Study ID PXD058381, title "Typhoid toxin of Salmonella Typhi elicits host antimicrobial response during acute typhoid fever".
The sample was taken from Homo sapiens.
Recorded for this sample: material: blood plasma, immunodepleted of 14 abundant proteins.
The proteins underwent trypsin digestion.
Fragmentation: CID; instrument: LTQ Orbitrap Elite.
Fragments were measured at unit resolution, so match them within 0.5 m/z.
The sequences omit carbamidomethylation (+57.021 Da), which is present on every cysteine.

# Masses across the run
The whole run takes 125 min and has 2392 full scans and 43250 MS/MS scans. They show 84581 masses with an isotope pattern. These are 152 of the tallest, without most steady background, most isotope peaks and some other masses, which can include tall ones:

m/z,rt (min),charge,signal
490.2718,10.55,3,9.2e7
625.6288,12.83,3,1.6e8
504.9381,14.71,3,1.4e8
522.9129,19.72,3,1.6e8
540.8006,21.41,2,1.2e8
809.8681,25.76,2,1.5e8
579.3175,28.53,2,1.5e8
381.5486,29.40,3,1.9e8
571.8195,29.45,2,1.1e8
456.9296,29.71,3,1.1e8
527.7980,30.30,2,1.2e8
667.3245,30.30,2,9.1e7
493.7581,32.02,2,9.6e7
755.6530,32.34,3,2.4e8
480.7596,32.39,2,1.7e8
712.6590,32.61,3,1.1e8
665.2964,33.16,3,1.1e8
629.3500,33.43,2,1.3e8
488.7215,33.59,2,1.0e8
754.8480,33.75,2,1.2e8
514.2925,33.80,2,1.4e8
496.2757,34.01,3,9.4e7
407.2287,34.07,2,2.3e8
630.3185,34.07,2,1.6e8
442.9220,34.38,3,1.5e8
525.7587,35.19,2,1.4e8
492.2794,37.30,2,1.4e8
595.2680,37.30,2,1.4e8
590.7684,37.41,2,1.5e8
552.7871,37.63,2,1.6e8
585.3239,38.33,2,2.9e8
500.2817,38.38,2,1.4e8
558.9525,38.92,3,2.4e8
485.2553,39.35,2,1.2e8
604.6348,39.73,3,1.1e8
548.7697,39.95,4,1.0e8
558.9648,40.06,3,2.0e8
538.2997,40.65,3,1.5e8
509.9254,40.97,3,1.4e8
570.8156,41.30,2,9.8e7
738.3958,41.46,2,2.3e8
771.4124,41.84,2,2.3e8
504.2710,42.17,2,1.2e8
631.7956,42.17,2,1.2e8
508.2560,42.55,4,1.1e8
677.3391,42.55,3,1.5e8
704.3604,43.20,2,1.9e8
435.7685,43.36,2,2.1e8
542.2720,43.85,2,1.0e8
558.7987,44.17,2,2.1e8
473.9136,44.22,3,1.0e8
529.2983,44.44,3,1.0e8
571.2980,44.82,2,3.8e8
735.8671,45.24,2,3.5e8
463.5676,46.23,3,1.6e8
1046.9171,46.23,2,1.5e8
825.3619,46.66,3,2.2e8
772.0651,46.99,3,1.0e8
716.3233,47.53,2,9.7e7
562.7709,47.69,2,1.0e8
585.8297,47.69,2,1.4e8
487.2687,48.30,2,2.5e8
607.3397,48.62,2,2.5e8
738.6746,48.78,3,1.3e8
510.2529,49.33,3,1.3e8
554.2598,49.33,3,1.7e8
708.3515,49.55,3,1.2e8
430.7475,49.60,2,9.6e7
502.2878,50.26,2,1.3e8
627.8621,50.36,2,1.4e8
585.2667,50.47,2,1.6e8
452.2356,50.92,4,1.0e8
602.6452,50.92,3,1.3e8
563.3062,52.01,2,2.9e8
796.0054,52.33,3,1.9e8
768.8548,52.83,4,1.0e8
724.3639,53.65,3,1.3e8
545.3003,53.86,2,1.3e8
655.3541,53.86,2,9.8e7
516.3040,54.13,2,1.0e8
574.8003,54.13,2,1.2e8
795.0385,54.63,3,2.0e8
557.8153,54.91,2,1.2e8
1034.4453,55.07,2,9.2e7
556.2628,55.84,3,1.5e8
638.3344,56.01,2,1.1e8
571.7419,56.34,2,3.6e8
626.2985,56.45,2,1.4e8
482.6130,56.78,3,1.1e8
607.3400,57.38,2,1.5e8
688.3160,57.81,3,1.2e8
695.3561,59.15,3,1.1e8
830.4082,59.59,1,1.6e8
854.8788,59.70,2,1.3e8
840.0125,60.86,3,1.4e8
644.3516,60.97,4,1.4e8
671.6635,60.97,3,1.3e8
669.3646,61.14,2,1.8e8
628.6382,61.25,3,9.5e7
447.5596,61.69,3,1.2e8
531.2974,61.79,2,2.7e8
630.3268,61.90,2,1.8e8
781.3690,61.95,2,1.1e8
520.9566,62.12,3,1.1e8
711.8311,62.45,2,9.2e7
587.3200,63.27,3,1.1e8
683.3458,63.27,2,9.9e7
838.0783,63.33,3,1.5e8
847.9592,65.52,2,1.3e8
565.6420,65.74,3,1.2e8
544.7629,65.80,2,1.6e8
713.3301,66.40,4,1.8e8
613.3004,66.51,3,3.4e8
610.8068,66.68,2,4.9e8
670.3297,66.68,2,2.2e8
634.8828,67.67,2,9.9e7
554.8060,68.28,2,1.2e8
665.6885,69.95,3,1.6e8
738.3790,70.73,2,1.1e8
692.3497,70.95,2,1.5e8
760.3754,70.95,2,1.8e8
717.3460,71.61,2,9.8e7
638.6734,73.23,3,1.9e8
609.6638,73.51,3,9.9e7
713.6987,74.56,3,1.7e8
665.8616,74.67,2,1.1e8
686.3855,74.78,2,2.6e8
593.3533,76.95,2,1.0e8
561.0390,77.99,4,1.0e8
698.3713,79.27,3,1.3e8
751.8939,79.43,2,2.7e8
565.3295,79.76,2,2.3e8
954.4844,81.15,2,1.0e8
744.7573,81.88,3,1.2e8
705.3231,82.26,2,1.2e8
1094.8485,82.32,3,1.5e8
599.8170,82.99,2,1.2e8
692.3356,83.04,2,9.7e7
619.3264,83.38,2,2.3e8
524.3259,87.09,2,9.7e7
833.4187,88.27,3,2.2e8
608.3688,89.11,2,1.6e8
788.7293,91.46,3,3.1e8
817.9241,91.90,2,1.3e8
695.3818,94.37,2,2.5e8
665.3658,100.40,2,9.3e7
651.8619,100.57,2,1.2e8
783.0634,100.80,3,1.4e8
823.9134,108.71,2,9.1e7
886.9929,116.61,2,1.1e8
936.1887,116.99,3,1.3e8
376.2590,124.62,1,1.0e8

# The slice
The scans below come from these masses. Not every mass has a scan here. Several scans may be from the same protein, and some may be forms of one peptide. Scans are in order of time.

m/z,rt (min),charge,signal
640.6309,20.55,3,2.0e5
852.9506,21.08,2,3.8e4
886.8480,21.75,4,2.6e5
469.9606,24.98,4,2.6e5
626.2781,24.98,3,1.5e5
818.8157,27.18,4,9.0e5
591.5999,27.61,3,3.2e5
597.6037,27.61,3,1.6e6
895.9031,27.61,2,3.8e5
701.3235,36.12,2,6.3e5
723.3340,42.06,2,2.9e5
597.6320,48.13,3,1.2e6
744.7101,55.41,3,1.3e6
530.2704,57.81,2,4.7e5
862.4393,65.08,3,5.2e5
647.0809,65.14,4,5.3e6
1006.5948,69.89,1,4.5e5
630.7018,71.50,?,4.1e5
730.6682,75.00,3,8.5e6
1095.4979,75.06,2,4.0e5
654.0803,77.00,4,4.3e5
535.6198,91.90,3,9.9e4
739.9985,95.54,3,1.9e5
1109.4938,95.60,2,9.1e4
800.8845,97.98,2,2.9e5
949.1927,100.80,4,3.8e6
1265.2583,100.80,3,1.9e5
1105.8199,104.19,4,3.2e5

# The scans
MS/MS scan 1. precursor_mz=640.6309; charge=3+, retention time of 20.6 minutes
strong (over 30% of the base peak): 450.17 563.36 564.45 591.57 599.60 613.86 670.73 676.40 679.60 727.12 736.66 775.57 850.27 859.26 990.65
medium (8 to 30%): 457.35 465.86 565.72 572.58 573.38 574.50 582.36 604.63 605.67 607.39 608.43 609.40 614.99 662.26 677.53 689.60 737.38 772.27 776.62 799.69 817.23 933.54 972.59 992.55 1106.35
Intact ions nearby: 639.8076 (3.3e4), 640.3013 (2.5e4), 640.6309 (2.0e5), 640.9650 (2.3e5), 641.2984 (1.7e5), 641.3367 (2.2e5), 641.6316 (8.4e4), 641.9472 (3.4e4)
Labelled peaks:
m/z 450.17: y4
m/z 563.36: y5 +L
m/z 676.40: y6 +I
m/z 775.57: y7 +V
m/z 933.54: y9 +GT
m/z 990.65: y10 +G
m/z 465.86: b7^2
m/z 573.38: b10^2 +GGT
m/z 679.60: b12^2 +VI
m/z 859.26: b15^2 +LMD
m/z 608.43: y12-H2O^2
m/z 564.45: b10-H2O^2
m/z 727.12: b13-H2O^2
m/z 677.53: y6 iso1
m/z 776.62: y7 iso1
Peptide: KCHTCQN[+0.9840]GGTVILMDGK [80%]; else KCHTCQ[+0.9840]NGGTVILMDGK [5%]
The fragments leave the site open.

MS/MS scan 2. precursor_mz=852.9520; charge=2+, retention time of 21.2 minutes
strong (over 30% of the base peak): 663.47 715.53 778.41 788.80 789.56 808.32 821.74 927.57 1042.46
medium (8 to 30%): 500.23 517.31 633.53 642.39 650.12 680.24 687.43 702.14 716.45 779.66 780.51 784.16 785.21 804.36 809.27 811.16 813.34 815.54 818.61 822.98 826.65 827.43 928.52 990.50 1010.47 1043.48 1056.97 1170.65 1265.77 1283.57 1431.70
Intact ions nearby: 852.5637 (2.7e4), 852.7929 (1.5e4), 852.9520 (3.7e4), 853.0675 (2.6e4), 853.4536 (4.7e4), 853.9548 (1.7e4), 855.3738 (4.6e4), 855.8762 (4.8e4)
Labelled peaks:
m/z 663.47: y5
m/z 778.41: y6 +D
m/z 990.50: y8 +PD
m/z 517.31: b5
m/z 715.53: b7 +PT
m/z 927.57: b9 +PD
m/z 1042.46: b10 +D
m/z 1170.65: b11 +K
m/z 1283.57: b12 +L
m/z 642.39: b12^2
m/z 500.23: b5-NH3
m/z 1265.77: b12-H2O
m/z 687.43: a7
m/z 716.45: b7 iso1
m/z 928.52: b9 iso1
m/z 1043.48: b10 iso1
Peptide: RTASTPTPDDKLFQK [99%]

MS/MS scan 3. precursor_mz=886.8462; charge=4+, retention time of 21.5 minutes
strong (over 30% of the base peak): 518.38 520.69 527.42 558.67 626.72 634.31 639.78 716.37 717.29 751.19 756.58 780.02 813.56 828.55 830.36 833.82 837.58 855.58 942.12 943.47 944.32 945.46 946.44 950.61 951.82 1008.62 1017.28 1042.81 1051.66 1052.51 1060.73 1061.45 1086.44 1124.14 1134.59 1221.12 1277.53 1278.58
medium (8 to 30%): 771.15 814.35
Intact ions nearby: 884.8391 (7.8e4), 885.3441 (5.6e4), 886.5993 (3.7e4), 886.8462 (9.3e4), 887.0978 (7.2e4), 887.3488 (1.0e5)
Labelled peaks:
m/z 1017.28: y16^2
m/z 1060.73: y17^2 +S
m/z 943.47: y23^3
m/z 1278.58: b11
m/z 639.78: b11^2
m/z 771.15: y12-H2O^2
m/z 756.58: y18^3 or b13^2
Peptide: LRCN[+0.9840]GDNDCGDFSDEDDCESEPRPPCRDR [40%]; else LRCNGDNDCGDFSDEDDCESEPRPPCRDR with an M+1 precursor [20%]; else LRCNGDN[+0.9840]DCGDFSDEDDCESEPRPPCRDR [5%]

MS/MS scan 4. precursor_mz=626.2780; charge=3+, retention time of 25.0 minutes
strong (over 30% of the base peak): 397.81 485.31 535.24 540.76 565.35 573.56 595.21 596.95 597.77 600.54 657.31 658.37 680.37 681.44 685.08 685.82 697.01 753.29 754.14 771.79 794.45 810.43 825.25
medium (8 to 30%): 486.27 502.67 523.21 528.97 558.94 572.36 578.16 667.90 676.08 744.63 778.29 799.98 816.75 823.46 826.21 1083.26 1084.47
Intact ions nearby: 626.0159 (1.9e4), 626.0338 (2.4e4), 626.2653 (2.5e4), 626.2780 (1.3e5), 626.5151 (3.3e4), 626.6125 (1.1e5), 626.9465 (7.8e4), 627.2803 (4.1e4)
Labelled peaks:
m/z 485.31: y3 +YFR
m/z 600.54: y4 +D
m/z 657.31: y5 +G
m/z 794.45: y6 +H
m/z 397.81: y6^2
m/z 578.16: y10^2
m/z 685.08: y12^2 +DV
m/z 753.29: y13^2 +H
m/z 502.67: y13^3
m/z 810.43: y14^2 +N
m/z 540.76: y14^3
m/z 697.01: b14^2
m/z 778.29: b15^2 +Y
m/z 676.08: y12-H2O^2
m/z 744.63: y13-H2O^2
m/z 486.27: y3 iso1
m/z 658.37: y5 iso1
Peptide: SGINHDVTSGDHGDYFR [99%]

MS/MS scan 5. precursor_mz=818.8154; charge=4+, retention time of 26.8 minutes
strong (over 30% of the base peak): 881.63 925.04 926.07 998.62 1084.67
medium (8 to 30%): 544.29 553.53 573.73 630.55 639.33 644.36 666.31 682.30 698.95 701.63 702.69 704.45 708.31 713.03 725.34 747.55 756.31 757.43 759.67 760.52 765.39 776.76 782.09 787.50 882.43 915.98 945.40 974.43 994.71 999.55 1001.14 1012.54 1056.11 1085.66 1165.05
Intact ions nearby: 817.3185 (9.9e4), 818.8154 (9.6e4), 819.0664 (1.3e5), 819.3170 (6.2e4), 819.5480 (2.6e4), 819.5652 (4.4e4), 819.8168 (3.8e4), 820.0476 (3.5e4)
Labelled peaks:
m/z 644.36: y10^2
m/z 881.63: y14^2
m/z 925.04: y15^2 +S
m/z 1056.11: y17^2 +DF
m/z 1084.67: y18^2 +G
m/z 544.29: b4
m/z 945.40: b8
m/z 553.53: b9^2 +C
m/z 639.33: b11^2 +GD
m/z 713.03: b12^2 +F
m/z 756.31: b13^2 +S
m/z 765.39: y6-NH3
m/z 998.62: y8 or y16^2
Peptide: LRCNGDNDCGDFSDEDDCESEPRPPCR [90%]

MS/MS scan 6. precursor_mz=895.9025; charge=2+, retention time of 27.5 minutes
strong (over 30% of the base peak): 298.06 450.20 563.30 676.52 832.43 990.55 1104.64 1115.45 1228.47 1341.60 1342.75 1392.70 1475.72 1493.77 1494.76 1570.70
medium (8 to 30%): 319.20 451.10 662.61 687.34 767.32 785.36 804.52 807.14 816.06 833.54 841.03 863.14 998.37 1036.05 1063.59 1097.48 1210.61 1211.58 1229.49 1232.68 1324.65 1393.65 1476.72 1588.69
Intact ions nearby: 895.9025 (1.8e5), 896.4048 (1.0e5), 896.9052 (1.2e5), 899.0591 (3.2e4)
Labelled peaks:
m/z 319.20: y3 +DGK
m/z 450.20: y4 +M
m/z 563.30: y5 +L
m/z 676.52: y6 +I
m/z 990.55: y10
m/z 1104.64: y11 +N
m/z 1232.68: y12 +Q
m/z 1392.70: y13 +C
m/z 1493.77: y14 +T
m/z 816.06: y15^2 +H
m/z 298.06: b2 +CH
m/z 687.34: b5 +TCQ
m/z 1115.45: b10
m/z 1228.47: b11 +I
m/z 1341.60: b12 +L
m/z 807.14: y15-H2O^2
m/z 998.37: b9-H2O
m/z 1097.48: b10-H2O
m/z 1210.61: b11-H2O
m/z 1211.58: b11-NH3
m/z 1324.65: b12-NH3
m/z 1570.70: b14-NH3
m/z 1229.49: b11 iso1
m/z 1342.75: b12 iso1
m/z 1393.65: y13 iso1
m/z 1494.76: y14 iso1
Peptide: CHTCQNGGTVILMDGK [99%]

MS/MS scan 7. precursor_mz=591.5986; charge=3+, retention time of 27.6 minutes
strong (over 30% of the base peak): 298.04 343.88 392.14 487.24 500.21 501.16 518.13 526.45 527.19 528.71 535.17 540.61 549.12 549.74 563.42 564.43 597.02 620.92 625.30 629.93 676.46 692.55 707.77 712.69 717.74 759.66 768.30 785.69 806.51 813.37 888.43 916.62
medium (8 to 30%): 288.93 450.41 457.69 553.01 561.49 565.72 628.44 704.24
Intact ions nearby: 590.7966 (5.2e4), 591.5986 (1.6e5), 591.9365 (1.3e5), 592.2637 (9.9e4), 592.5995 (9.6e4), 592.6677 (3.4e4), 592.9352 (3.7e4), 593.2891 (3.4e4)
Compared with scan 6, the neutral mass is about 18.02 Da lighter. Recurring here: scan 6's b2, y4, y5 and y6.
Labelled peaks:
m/z 450.41: y4
m/z 563.42: y5 +L
m/z 676.46: y6 +I
m/z 553.01: y11^2
m/z 298.04: b2 +CH
m/z 785.69: b14^2
Peptide: CHT[-18.0106]CQNGGTVILMDGK [75%]; else CHTCQNGGT[-18.0106]VILMDGK [10%]
The fragments leave the site open.

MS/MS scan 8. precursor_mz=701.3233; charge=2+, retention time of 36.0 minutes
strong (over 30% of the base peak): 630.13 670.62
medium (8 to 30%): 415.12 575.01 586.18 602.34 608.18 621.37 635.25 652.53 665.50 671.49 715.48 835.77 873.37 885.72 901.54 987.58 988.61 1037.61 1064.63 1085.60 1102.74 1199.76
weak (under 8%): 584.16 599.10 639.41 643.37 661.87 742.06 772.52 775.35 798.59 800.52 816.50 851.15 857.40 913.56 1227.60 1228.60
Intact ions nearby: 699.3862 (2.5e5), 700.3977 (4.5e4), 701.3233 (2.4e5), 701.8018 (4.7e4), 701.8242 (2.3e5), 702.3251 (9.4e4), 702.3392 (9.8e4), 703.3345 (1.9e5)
Labelled peaks:
m/z 602.34: y4
m/z 715.48: y5 +L
m/z 816.50: y6 +T
m/z 987.58: y8 +GN
m/z 1102.74: y9 +D
m/z 630.13: y10^2 +R
m/z 415.12: b3 +[+27.9949]-DRD
m/z 586.18: b5 +GN
m/z 800.52: b7 +TL
m/z 901.54: b8 +T
m/z 1064.63: b9 +Y
m/z 1227.60: b10 +Y
m/z 798.59: y6-H2O
m/z 913.56: y7-NH3
m/z 1085.60: y9-NH3
m/z 772.52: a7
m/z 988.61: y8 iso1
Peptide: [+27.9949]-DRDGNTLTYYR [85%]

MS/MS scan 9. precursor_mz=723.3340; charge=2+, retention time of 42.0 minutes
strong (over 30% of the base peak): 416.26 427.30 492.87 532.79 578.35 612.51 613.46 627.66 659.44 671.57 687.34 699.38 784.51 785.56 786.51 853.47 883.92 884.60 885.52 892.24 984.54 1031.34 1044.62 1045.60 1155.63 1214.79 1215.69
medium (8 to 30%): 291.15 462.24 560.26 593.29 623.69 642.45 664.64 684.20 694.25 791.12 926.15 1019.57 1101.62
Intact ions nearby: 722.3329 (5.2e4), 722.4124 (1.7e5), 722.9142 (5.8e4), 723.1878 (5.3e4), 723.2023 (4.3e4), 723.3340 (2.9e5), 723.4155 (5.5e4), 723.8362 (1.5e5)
Labelled peaks:
m/z 416.26: y4
m/z 659.44: y6 +NE
m/z 853.47: y8 +HG
m/z 427.30: y8^2
m/z 984.54: y9 +M
m/z 492.87: y9^2
m/z 1155.63: y11 +GN
m/z 578.35: y11^2
m/z 291.15: b2 +[+27.9949]-YV
m/z 462.24: b4 +GN
m/z 593.29: b5 +M
m/z 1101.62: b10
m/z 642.45: y6-NH3
Peptide: [+27.9949]-YVGNMHGNEALGR [85%]

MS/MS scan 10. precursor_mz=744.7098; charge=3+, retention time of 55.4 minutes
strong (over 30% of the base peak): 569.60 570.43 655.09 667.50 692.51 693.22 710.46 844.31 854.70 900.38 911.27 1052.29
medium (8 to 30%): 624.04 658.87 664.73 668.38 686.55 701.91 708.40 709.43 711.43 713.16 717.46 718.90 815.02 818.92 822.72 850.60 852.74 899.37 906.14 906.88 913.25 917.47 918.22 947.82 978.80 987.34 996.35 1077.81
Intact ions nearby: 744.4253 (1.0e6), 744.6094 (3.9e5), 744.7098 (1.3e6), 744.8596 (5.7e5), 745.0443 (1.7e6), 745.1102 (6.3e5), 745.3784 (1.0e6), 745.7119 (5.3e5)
Labelled peaks:
m/z 850.60: y7
m/z 624.04: y11^2
m/z 667.50: y12^2 +S
m/z 917.47: y16^2
m/z 655.09: y17^3 +K
m/z 899.37: b7
m/z 987.34: b17^2
m/z 717.46: y6-H2O
Peptide: [+27.9949]-ELKEQQDSPGNKDFLQSLK [85%]

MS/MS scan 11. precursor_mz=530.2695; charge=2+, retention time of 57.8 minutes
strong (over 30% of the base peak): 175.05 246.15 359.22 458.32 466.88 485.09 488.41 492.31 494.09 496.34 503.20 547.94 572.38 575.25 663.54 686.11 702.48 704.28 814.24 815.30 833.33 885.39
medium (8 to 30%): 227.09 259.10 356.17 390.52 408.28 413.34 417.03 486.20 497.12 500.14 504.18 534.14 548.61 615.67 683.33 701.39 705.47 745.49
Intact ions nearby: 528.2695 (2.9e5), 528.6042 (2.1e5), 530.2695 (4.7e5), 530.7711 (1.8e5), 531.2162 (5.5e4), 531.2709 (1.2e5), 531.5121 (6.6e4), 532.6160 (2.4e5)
Labelled peaks:
m/z 175.05: y1 +R
m/z 246.15: y2 +A
m/z 359.22: y3 +L
m/z 488.41: y4 +E
m/z 575.25: y5 +S
m/z 704.28: y6 +E
m/z 833.33: y7 +E
m/z 466.88: y8^2 +V
m/z 227.09: b2 +[+27.9949]-VV
m/z 356.17: b3 +E
m/z 485.09: b4 +E
m/z 701.39: b6 +SE
m/z 814.24: b7 +L
m/z 885.39: b8 +A
m/z 408.28: y7-H2O^2
m/z 683.33: b6-H2O
m/z 486.20: b4 iso1
m/z 705.47: y6 iso1
m/z 815.30: b7 iso1
Peptide: [+27.9949]-VVEESELAR [90%]

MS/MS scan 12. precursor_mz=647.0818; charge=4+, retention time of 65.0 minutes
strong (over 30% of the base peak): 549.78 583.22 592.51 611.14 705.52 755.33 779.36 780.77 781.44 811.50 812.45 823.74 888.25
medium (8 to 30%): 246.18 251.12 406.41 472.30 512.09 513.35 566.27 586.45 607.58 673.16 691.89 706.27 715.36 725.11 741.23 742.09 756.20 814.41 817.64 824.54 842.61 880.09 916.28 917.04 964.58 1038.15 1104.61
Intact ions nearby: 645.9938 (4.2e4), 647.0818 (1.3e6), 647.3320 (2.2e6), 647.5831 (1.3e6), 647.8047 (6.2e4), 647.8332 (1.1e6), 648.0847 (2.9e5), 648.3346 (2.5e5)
Labelled peaks:
m/z 246.18: y2 +VK
m/z 472.30: y4 +PE
m/z 811.50: y7 +PLE
m/z 406.41: y7^2
m/z 673.16: y12^2
m/z 741.23: y13^2 +H
m/z 842.61: y15^2 +SD
m/z 916.28: y16^2 +F
m/z 611.14: y16^3
m/z 691.89: y18^3 +LE
m/z 725.11: y19^3 +V
m/z 779.36: y20^3 +Y
m/z 251.12: b2 +HL
m/z 513.35: b4 +YV
m/z 1104.61: b9
m/z 823.74: b14^2
m/z 888.25: b15^2 +E
m/z 592.51: b15^3
m/z 705.52: b18^3 +PLE
m/z 780.77: b20^3 +PE
m/z 755.33: b13^2 or b6
m/z 812.45: y7 iso1
Peptide: HLYVLEFSDHPGIHEPLEPEVK [99%]

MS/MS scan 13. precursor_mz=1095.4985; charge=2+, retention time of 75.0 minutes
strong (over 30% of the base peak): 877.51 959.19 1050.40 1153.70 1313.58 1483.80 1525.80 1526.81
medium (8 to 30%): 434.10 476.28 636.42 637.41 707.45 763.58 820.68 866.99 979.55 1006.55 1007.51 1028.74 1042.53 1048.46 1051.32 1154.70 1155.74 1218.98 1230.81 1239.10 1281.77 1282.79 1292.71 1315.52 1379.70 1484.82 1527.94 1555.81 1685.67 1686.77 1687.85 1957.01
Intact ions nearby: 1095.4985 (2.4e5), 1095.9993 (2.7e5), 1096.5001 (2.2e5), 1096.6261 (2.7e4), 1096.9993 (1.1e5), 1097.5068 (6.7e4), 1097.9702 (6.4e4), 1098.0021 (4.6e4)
Labelled peaks:
m/z 476.28: y4
m/z 636.42: y5 +C
m/z 707.45: y6 +A
m/z 820.68: y7 +I
m/z 877.51: y8 +G
m/z 1006.55: y9 +E
m/z 1153.70: y10 +F
m/z 1281.77: y11 +K
m/z 1525.80: y13 +PF
m/z 763.58: y13^2
m/z 959.19: y16^2 +CAC
m/z 434.10: b3 +CLC
m/z 1313.58: b10
m/z 1483.80: b12 +GI
m/z 1957.01: b16
m/z 1007.51: y9 iso1
m/z 1154.70: y10 iso1
m/z 1282.79: y11 iso1
m/z 1484.82: b12 iso1
m/z 1526.81: y13 iso1
Peptide: CLCACPFKFEGIACEISK [99%]

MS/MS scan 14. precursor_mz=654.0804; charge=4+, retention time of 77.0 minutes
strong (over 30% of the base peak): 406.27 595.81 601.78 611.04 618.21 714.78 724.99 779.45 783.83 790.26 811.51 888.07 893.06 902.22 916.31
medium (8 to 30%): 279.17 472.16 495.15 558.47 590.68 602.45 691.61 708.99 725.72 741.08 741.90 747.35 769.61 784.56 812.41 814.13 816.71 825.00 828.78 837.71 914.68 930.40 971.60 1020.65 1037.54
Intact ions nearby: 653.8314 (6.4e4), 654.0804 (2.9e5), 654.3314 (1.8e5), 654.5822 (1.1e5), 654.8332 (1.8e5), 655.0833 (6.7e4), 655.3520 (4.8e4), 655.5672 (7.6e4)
Labelled peaks: no ion series assigned
Peptide: not identified

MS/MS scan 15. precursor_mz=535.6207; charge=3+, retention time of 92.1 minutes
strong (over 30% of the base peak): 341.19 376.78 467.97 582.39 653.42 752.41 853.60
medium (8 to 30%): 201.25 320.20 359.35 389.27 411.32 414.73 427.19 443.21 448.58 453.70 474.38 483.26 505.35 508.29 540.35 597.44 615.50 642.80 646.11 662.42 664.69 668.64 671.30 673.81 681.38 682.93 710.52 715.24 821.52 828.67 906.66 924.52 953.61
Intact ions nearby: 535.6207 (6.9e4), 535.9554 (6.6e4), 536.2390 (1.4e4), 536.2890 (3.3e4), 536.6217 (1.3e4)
Labelled peaks:
m/z 540.35: y4
m/z 653.42: y5 +I
m/z 853.60: y7 +SL
m/z 427.19: y7^2
m/z 924.52: y8 +A
m/z 662.42: y11^2 +WNV
m/z 582.39: b4
m/z 681.38: b5 +V
m/z 341.19: b5^2
m/z 752.41: b6 +A
m/z 376.78: b6^2
m/z 411.32: b7-H2O^2
m/z 467.97: b8-H2O^2 or b3
Peptide: [+27.9949]-RPWNVASLIYETK [80%]

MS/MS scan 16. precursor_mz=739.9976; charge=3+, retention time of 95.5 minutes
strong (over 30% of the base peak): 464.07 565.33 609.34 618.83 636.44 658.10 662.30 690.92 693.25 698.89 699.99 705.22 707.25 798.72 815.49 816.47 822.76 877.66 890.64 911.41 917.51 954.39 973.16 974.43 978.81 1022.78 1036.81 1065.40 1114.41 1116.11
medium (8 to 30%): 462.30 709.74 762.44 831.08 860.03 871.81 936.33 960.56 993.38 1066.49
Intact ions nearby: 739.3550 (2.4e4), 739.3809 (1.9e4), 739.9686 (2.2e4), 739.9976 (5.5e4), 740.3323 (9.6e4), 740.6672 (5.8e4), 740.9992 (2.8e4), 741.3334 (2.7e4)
Relative to scan 13, the neutral mass is about 27.99 Da heavier. Shared peaks include that scan's y5, y6 and y8. Moved by the same mass: scan 13's b3 to 462.30.
Labelled peaks:
m/z 636.44: y5
m/z 707.25: y6 +A
m/z 877.66: y8 +GI
m/z 462.30: b3 +[+27.9949]-CLC
m/z 693.25: b5 +AC
m/z 1065.40: b8 +PFK
m/z 699.99: b11^2 +FEG
m/z 871.81: b14^2 +IAC
m/z 936.33: b15^2 +E
m/z 993.38: b16^2 +I
m/z 1036.81: b17^2 +S
m/z 762.44: a6
Peptide: [+27.9949]-CLCACPFKFEGIACEISK [90%]

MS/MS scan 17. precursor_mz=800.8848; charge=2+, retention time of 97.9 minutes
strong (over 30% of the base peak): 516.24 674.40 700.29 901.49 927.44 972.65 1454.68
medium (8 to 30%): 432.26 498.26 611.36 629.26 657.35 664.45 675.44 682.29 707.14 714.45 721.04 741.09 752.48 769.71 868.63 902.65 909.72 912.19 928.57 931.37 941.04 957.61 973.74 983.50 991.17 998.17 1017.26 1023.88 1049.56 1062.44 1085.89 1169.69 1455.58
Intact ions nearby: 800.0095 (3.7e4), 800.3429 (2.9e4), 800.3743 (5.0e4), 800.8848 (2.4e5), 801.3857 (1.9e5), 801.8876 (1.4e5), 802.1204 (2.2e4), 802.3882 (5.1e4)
Labelled peaks:
m/z 432.26: y3 +WVK
m/z 674.40: y5 +NQ
m/z 901.49: y7 +NI
m/z 972.65: y8 +A
m/z 516.24: b4
m/z 629.26: b5 +L
m/z 700.29: b6 +A
m/z 927.44: b8 +NI
m/z 1454.68: b12
m/z 657.35: y5-NH3
m/z 498.26: b4-H2O
m/z 611.36: b5-H2O
m/z 682.29: b6-H2O
m/z 675.44: y5 iso1
m/z 902.65: y7 iso1
m/z 928.57: b8 iso1
m/z 973.74: y8 iso1
m/z 1455.58: b12 iso1
Peptide: [+27.9949]-QEDDLANINQWVK [90%]

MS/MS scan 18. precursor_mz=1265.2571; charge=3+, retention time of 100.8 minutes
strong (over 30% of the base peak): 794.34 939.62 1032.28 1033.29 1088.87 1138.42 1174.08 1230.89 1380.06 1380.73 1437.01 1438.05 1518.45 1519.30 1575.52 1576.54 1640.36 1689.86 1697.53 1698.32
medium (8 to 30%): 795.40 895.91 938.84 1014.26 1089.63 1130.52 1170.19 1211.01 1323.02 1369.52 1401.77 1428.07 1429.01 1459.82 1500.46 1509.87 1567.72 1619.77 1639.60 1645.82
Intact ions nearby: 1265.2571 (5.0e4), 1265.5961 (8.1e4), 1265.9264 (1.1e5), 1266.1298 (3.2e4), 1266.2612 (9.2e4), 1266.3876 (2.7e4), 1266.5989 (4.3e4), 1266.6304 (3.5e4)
Labelled peaks:
m/z 794.34: y6
m/z 1619.77: y14
m/z 938.84: y17^2 +SGI
m/z 1032.28: y19^2 +SV
m/z 1088.87: y20^2 +I
m/z 1138.42: y21^2 +V
m/z 1230.89: y23^2 +NA
m/z 1323.02: y25^2 +LA
m/z 1380.06: y26^2 +N
m/z 1437.01: y27^2 +N
m/z 1518.45: y28^2 +Y
m/z 1575.52: y29^2 +N
m/z 1639.60: y30^2 +E
m/z 1697.53: y31^2 +D
m/z 1500.46: b29^2
m/z 795.40: y6 iso1
Peptide: GMVLDENYNNLANAVISVSGINHDVTSGDHGDYFR [90%]

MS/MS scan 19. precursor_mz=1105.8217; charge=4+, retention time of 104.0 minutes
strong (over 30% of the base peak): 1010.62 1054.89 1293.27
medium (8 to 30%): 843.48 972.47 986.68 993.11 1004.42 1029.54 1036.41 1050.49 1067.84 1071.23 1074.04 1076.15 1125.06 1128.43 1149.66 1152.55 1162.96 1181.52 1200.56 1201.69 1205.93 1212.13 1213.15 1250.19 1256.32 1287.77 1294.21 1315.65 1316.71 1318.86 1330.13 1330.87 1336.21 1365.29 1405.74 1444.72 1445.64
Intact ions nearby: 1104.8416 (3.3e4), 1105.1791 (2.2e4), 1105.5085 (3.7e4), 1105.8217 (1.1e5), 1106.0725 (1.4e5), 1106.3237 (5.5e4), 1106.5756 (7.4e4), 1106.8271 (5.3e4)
Labelled peaks:
m/z 972.47: y8
m/z 1200.56: y10 +DL
m/z 1315.65: y11 +D
m/z 1444.72: y12 +E
m/z 1128.43: y20^2
m/z 1256.32: y23^2 +GAK
m/z 1010.62: y27^3
m/z 1250.19: y33^3
m/z 1293.27: y34^3 +E
m/z 986.68: y17^2 or b27-H2O^3
m/z 1074.04: b29^3 or b19-H2O^2
m/z 1316.71: y11 iso1
m/z 1445.64: y12 iso1
Peptide: GFPIKEDFLEQSEQLFGAKPVSLTGKQEDDLANINQWVK with an M+1 precursor [85%]

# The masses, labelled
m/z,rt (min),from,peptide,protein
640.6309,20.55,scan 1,KCHTCQN[+0.9840]GGTVILMDGK (site uncertain),C9
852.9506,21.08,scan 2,RTASTPTPDDKLFQK,CPN1
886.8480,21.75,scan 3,LRCN[+0.9840]GDNDCGDFSDEDDCESEPRPPCRDR (only a guess),"C9, if the peptide is right"
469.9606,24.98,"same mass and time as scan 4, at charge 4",SGINHDVTSGDHGDYFR,CPN1
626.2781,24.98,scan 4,SGINHDVTSGDHGDYFR,CPN1
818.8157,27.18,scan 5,LRCNGDNDCGDFSDEDDCESEPRPPCR,C9
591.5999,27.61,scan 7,CHT[-18.0106]CQNGGTVILMDGK (site uncertain),C9
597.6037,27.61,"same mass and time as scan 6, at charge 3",CHTCQNGGTVILMDGK,C9
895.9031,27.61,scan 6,CHTCQNGGTVILMDGK,C9
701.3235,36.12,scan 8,[+27.9949]-DRDGNTLTYYR,C9
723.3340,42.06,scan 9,[+27.9949]-YVGNMHGNEALGR,CPN1
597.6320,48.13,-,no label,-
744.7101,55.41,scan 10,[+27.9949]-ELKEQQDSPGNKDFLQSLK,SERPINF2
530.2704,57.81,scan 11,[+27.9949]-VVEESELAR,C9
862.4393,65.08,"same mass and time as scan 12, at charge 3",HLYVLEFSDHPGIHEPLEPEVK,CPN1
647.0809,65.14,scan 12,HLYVLEFSDHPGIHEPLEPEVK,CPN1
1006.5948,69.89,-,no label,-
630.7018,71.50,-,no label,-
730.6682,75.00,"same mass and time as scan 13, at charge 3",CLCACPFKFEGIACEISK,C9
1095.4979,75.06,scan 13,CLCACPFKFEGIACEISK,C9
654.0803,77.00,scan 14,no label,-
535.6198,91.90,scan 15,[+27.9949]-RPWNVASLIYETK (uncertain),"C9, if the peptide is right"
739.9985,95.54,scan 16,[+27.9949]-CLCACPFKFEGIACEISK,C9
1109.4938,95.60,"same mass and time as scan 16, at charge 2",[+27.9949]-CLCACPFKFEGIACEISK,C9
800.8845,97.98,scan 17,[+27.9949]-QEDDLANINQWVK,SERPINF2
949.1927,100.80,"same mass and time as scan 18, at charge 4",GMVLDENYNNLANAVISVSGINHDVTSGDHGDYFR,CPN1
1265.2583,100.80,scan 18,GMVLDENYNNLANAVISVSGINHDVTSGDHGDYFR,CPN1
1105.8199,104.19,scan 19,GFPIKEDFLEQSEQLFGAKPVSLTGKQEDDLANINQWVK with an M+1 precursor,SERPINF2

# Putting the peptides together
- Scans 1, 5, 6, 7, 8, 11, 13 and 16: 6 peptides of Complement component C9 (C9, P02748). These scans cover residues 117-143, 146-154, 184-194 and 509-543 of its 559 residues. Scans 3 and 15 may belong here too.
- Scans 2, 4, 9, 12 and 18: 5 peptides of Carboxypeptidase N catalytic chain (CPN1, P15169). These scans cover residues 59-93, 239-253 and 344-378 of its 458 residues.
- Scans 10, 17 and 19: 3 peptides of Alpha-2-antiplasmin (SERPINF2, P08697). These scans cover residues 171-209 and 443-461 of its 491 residues.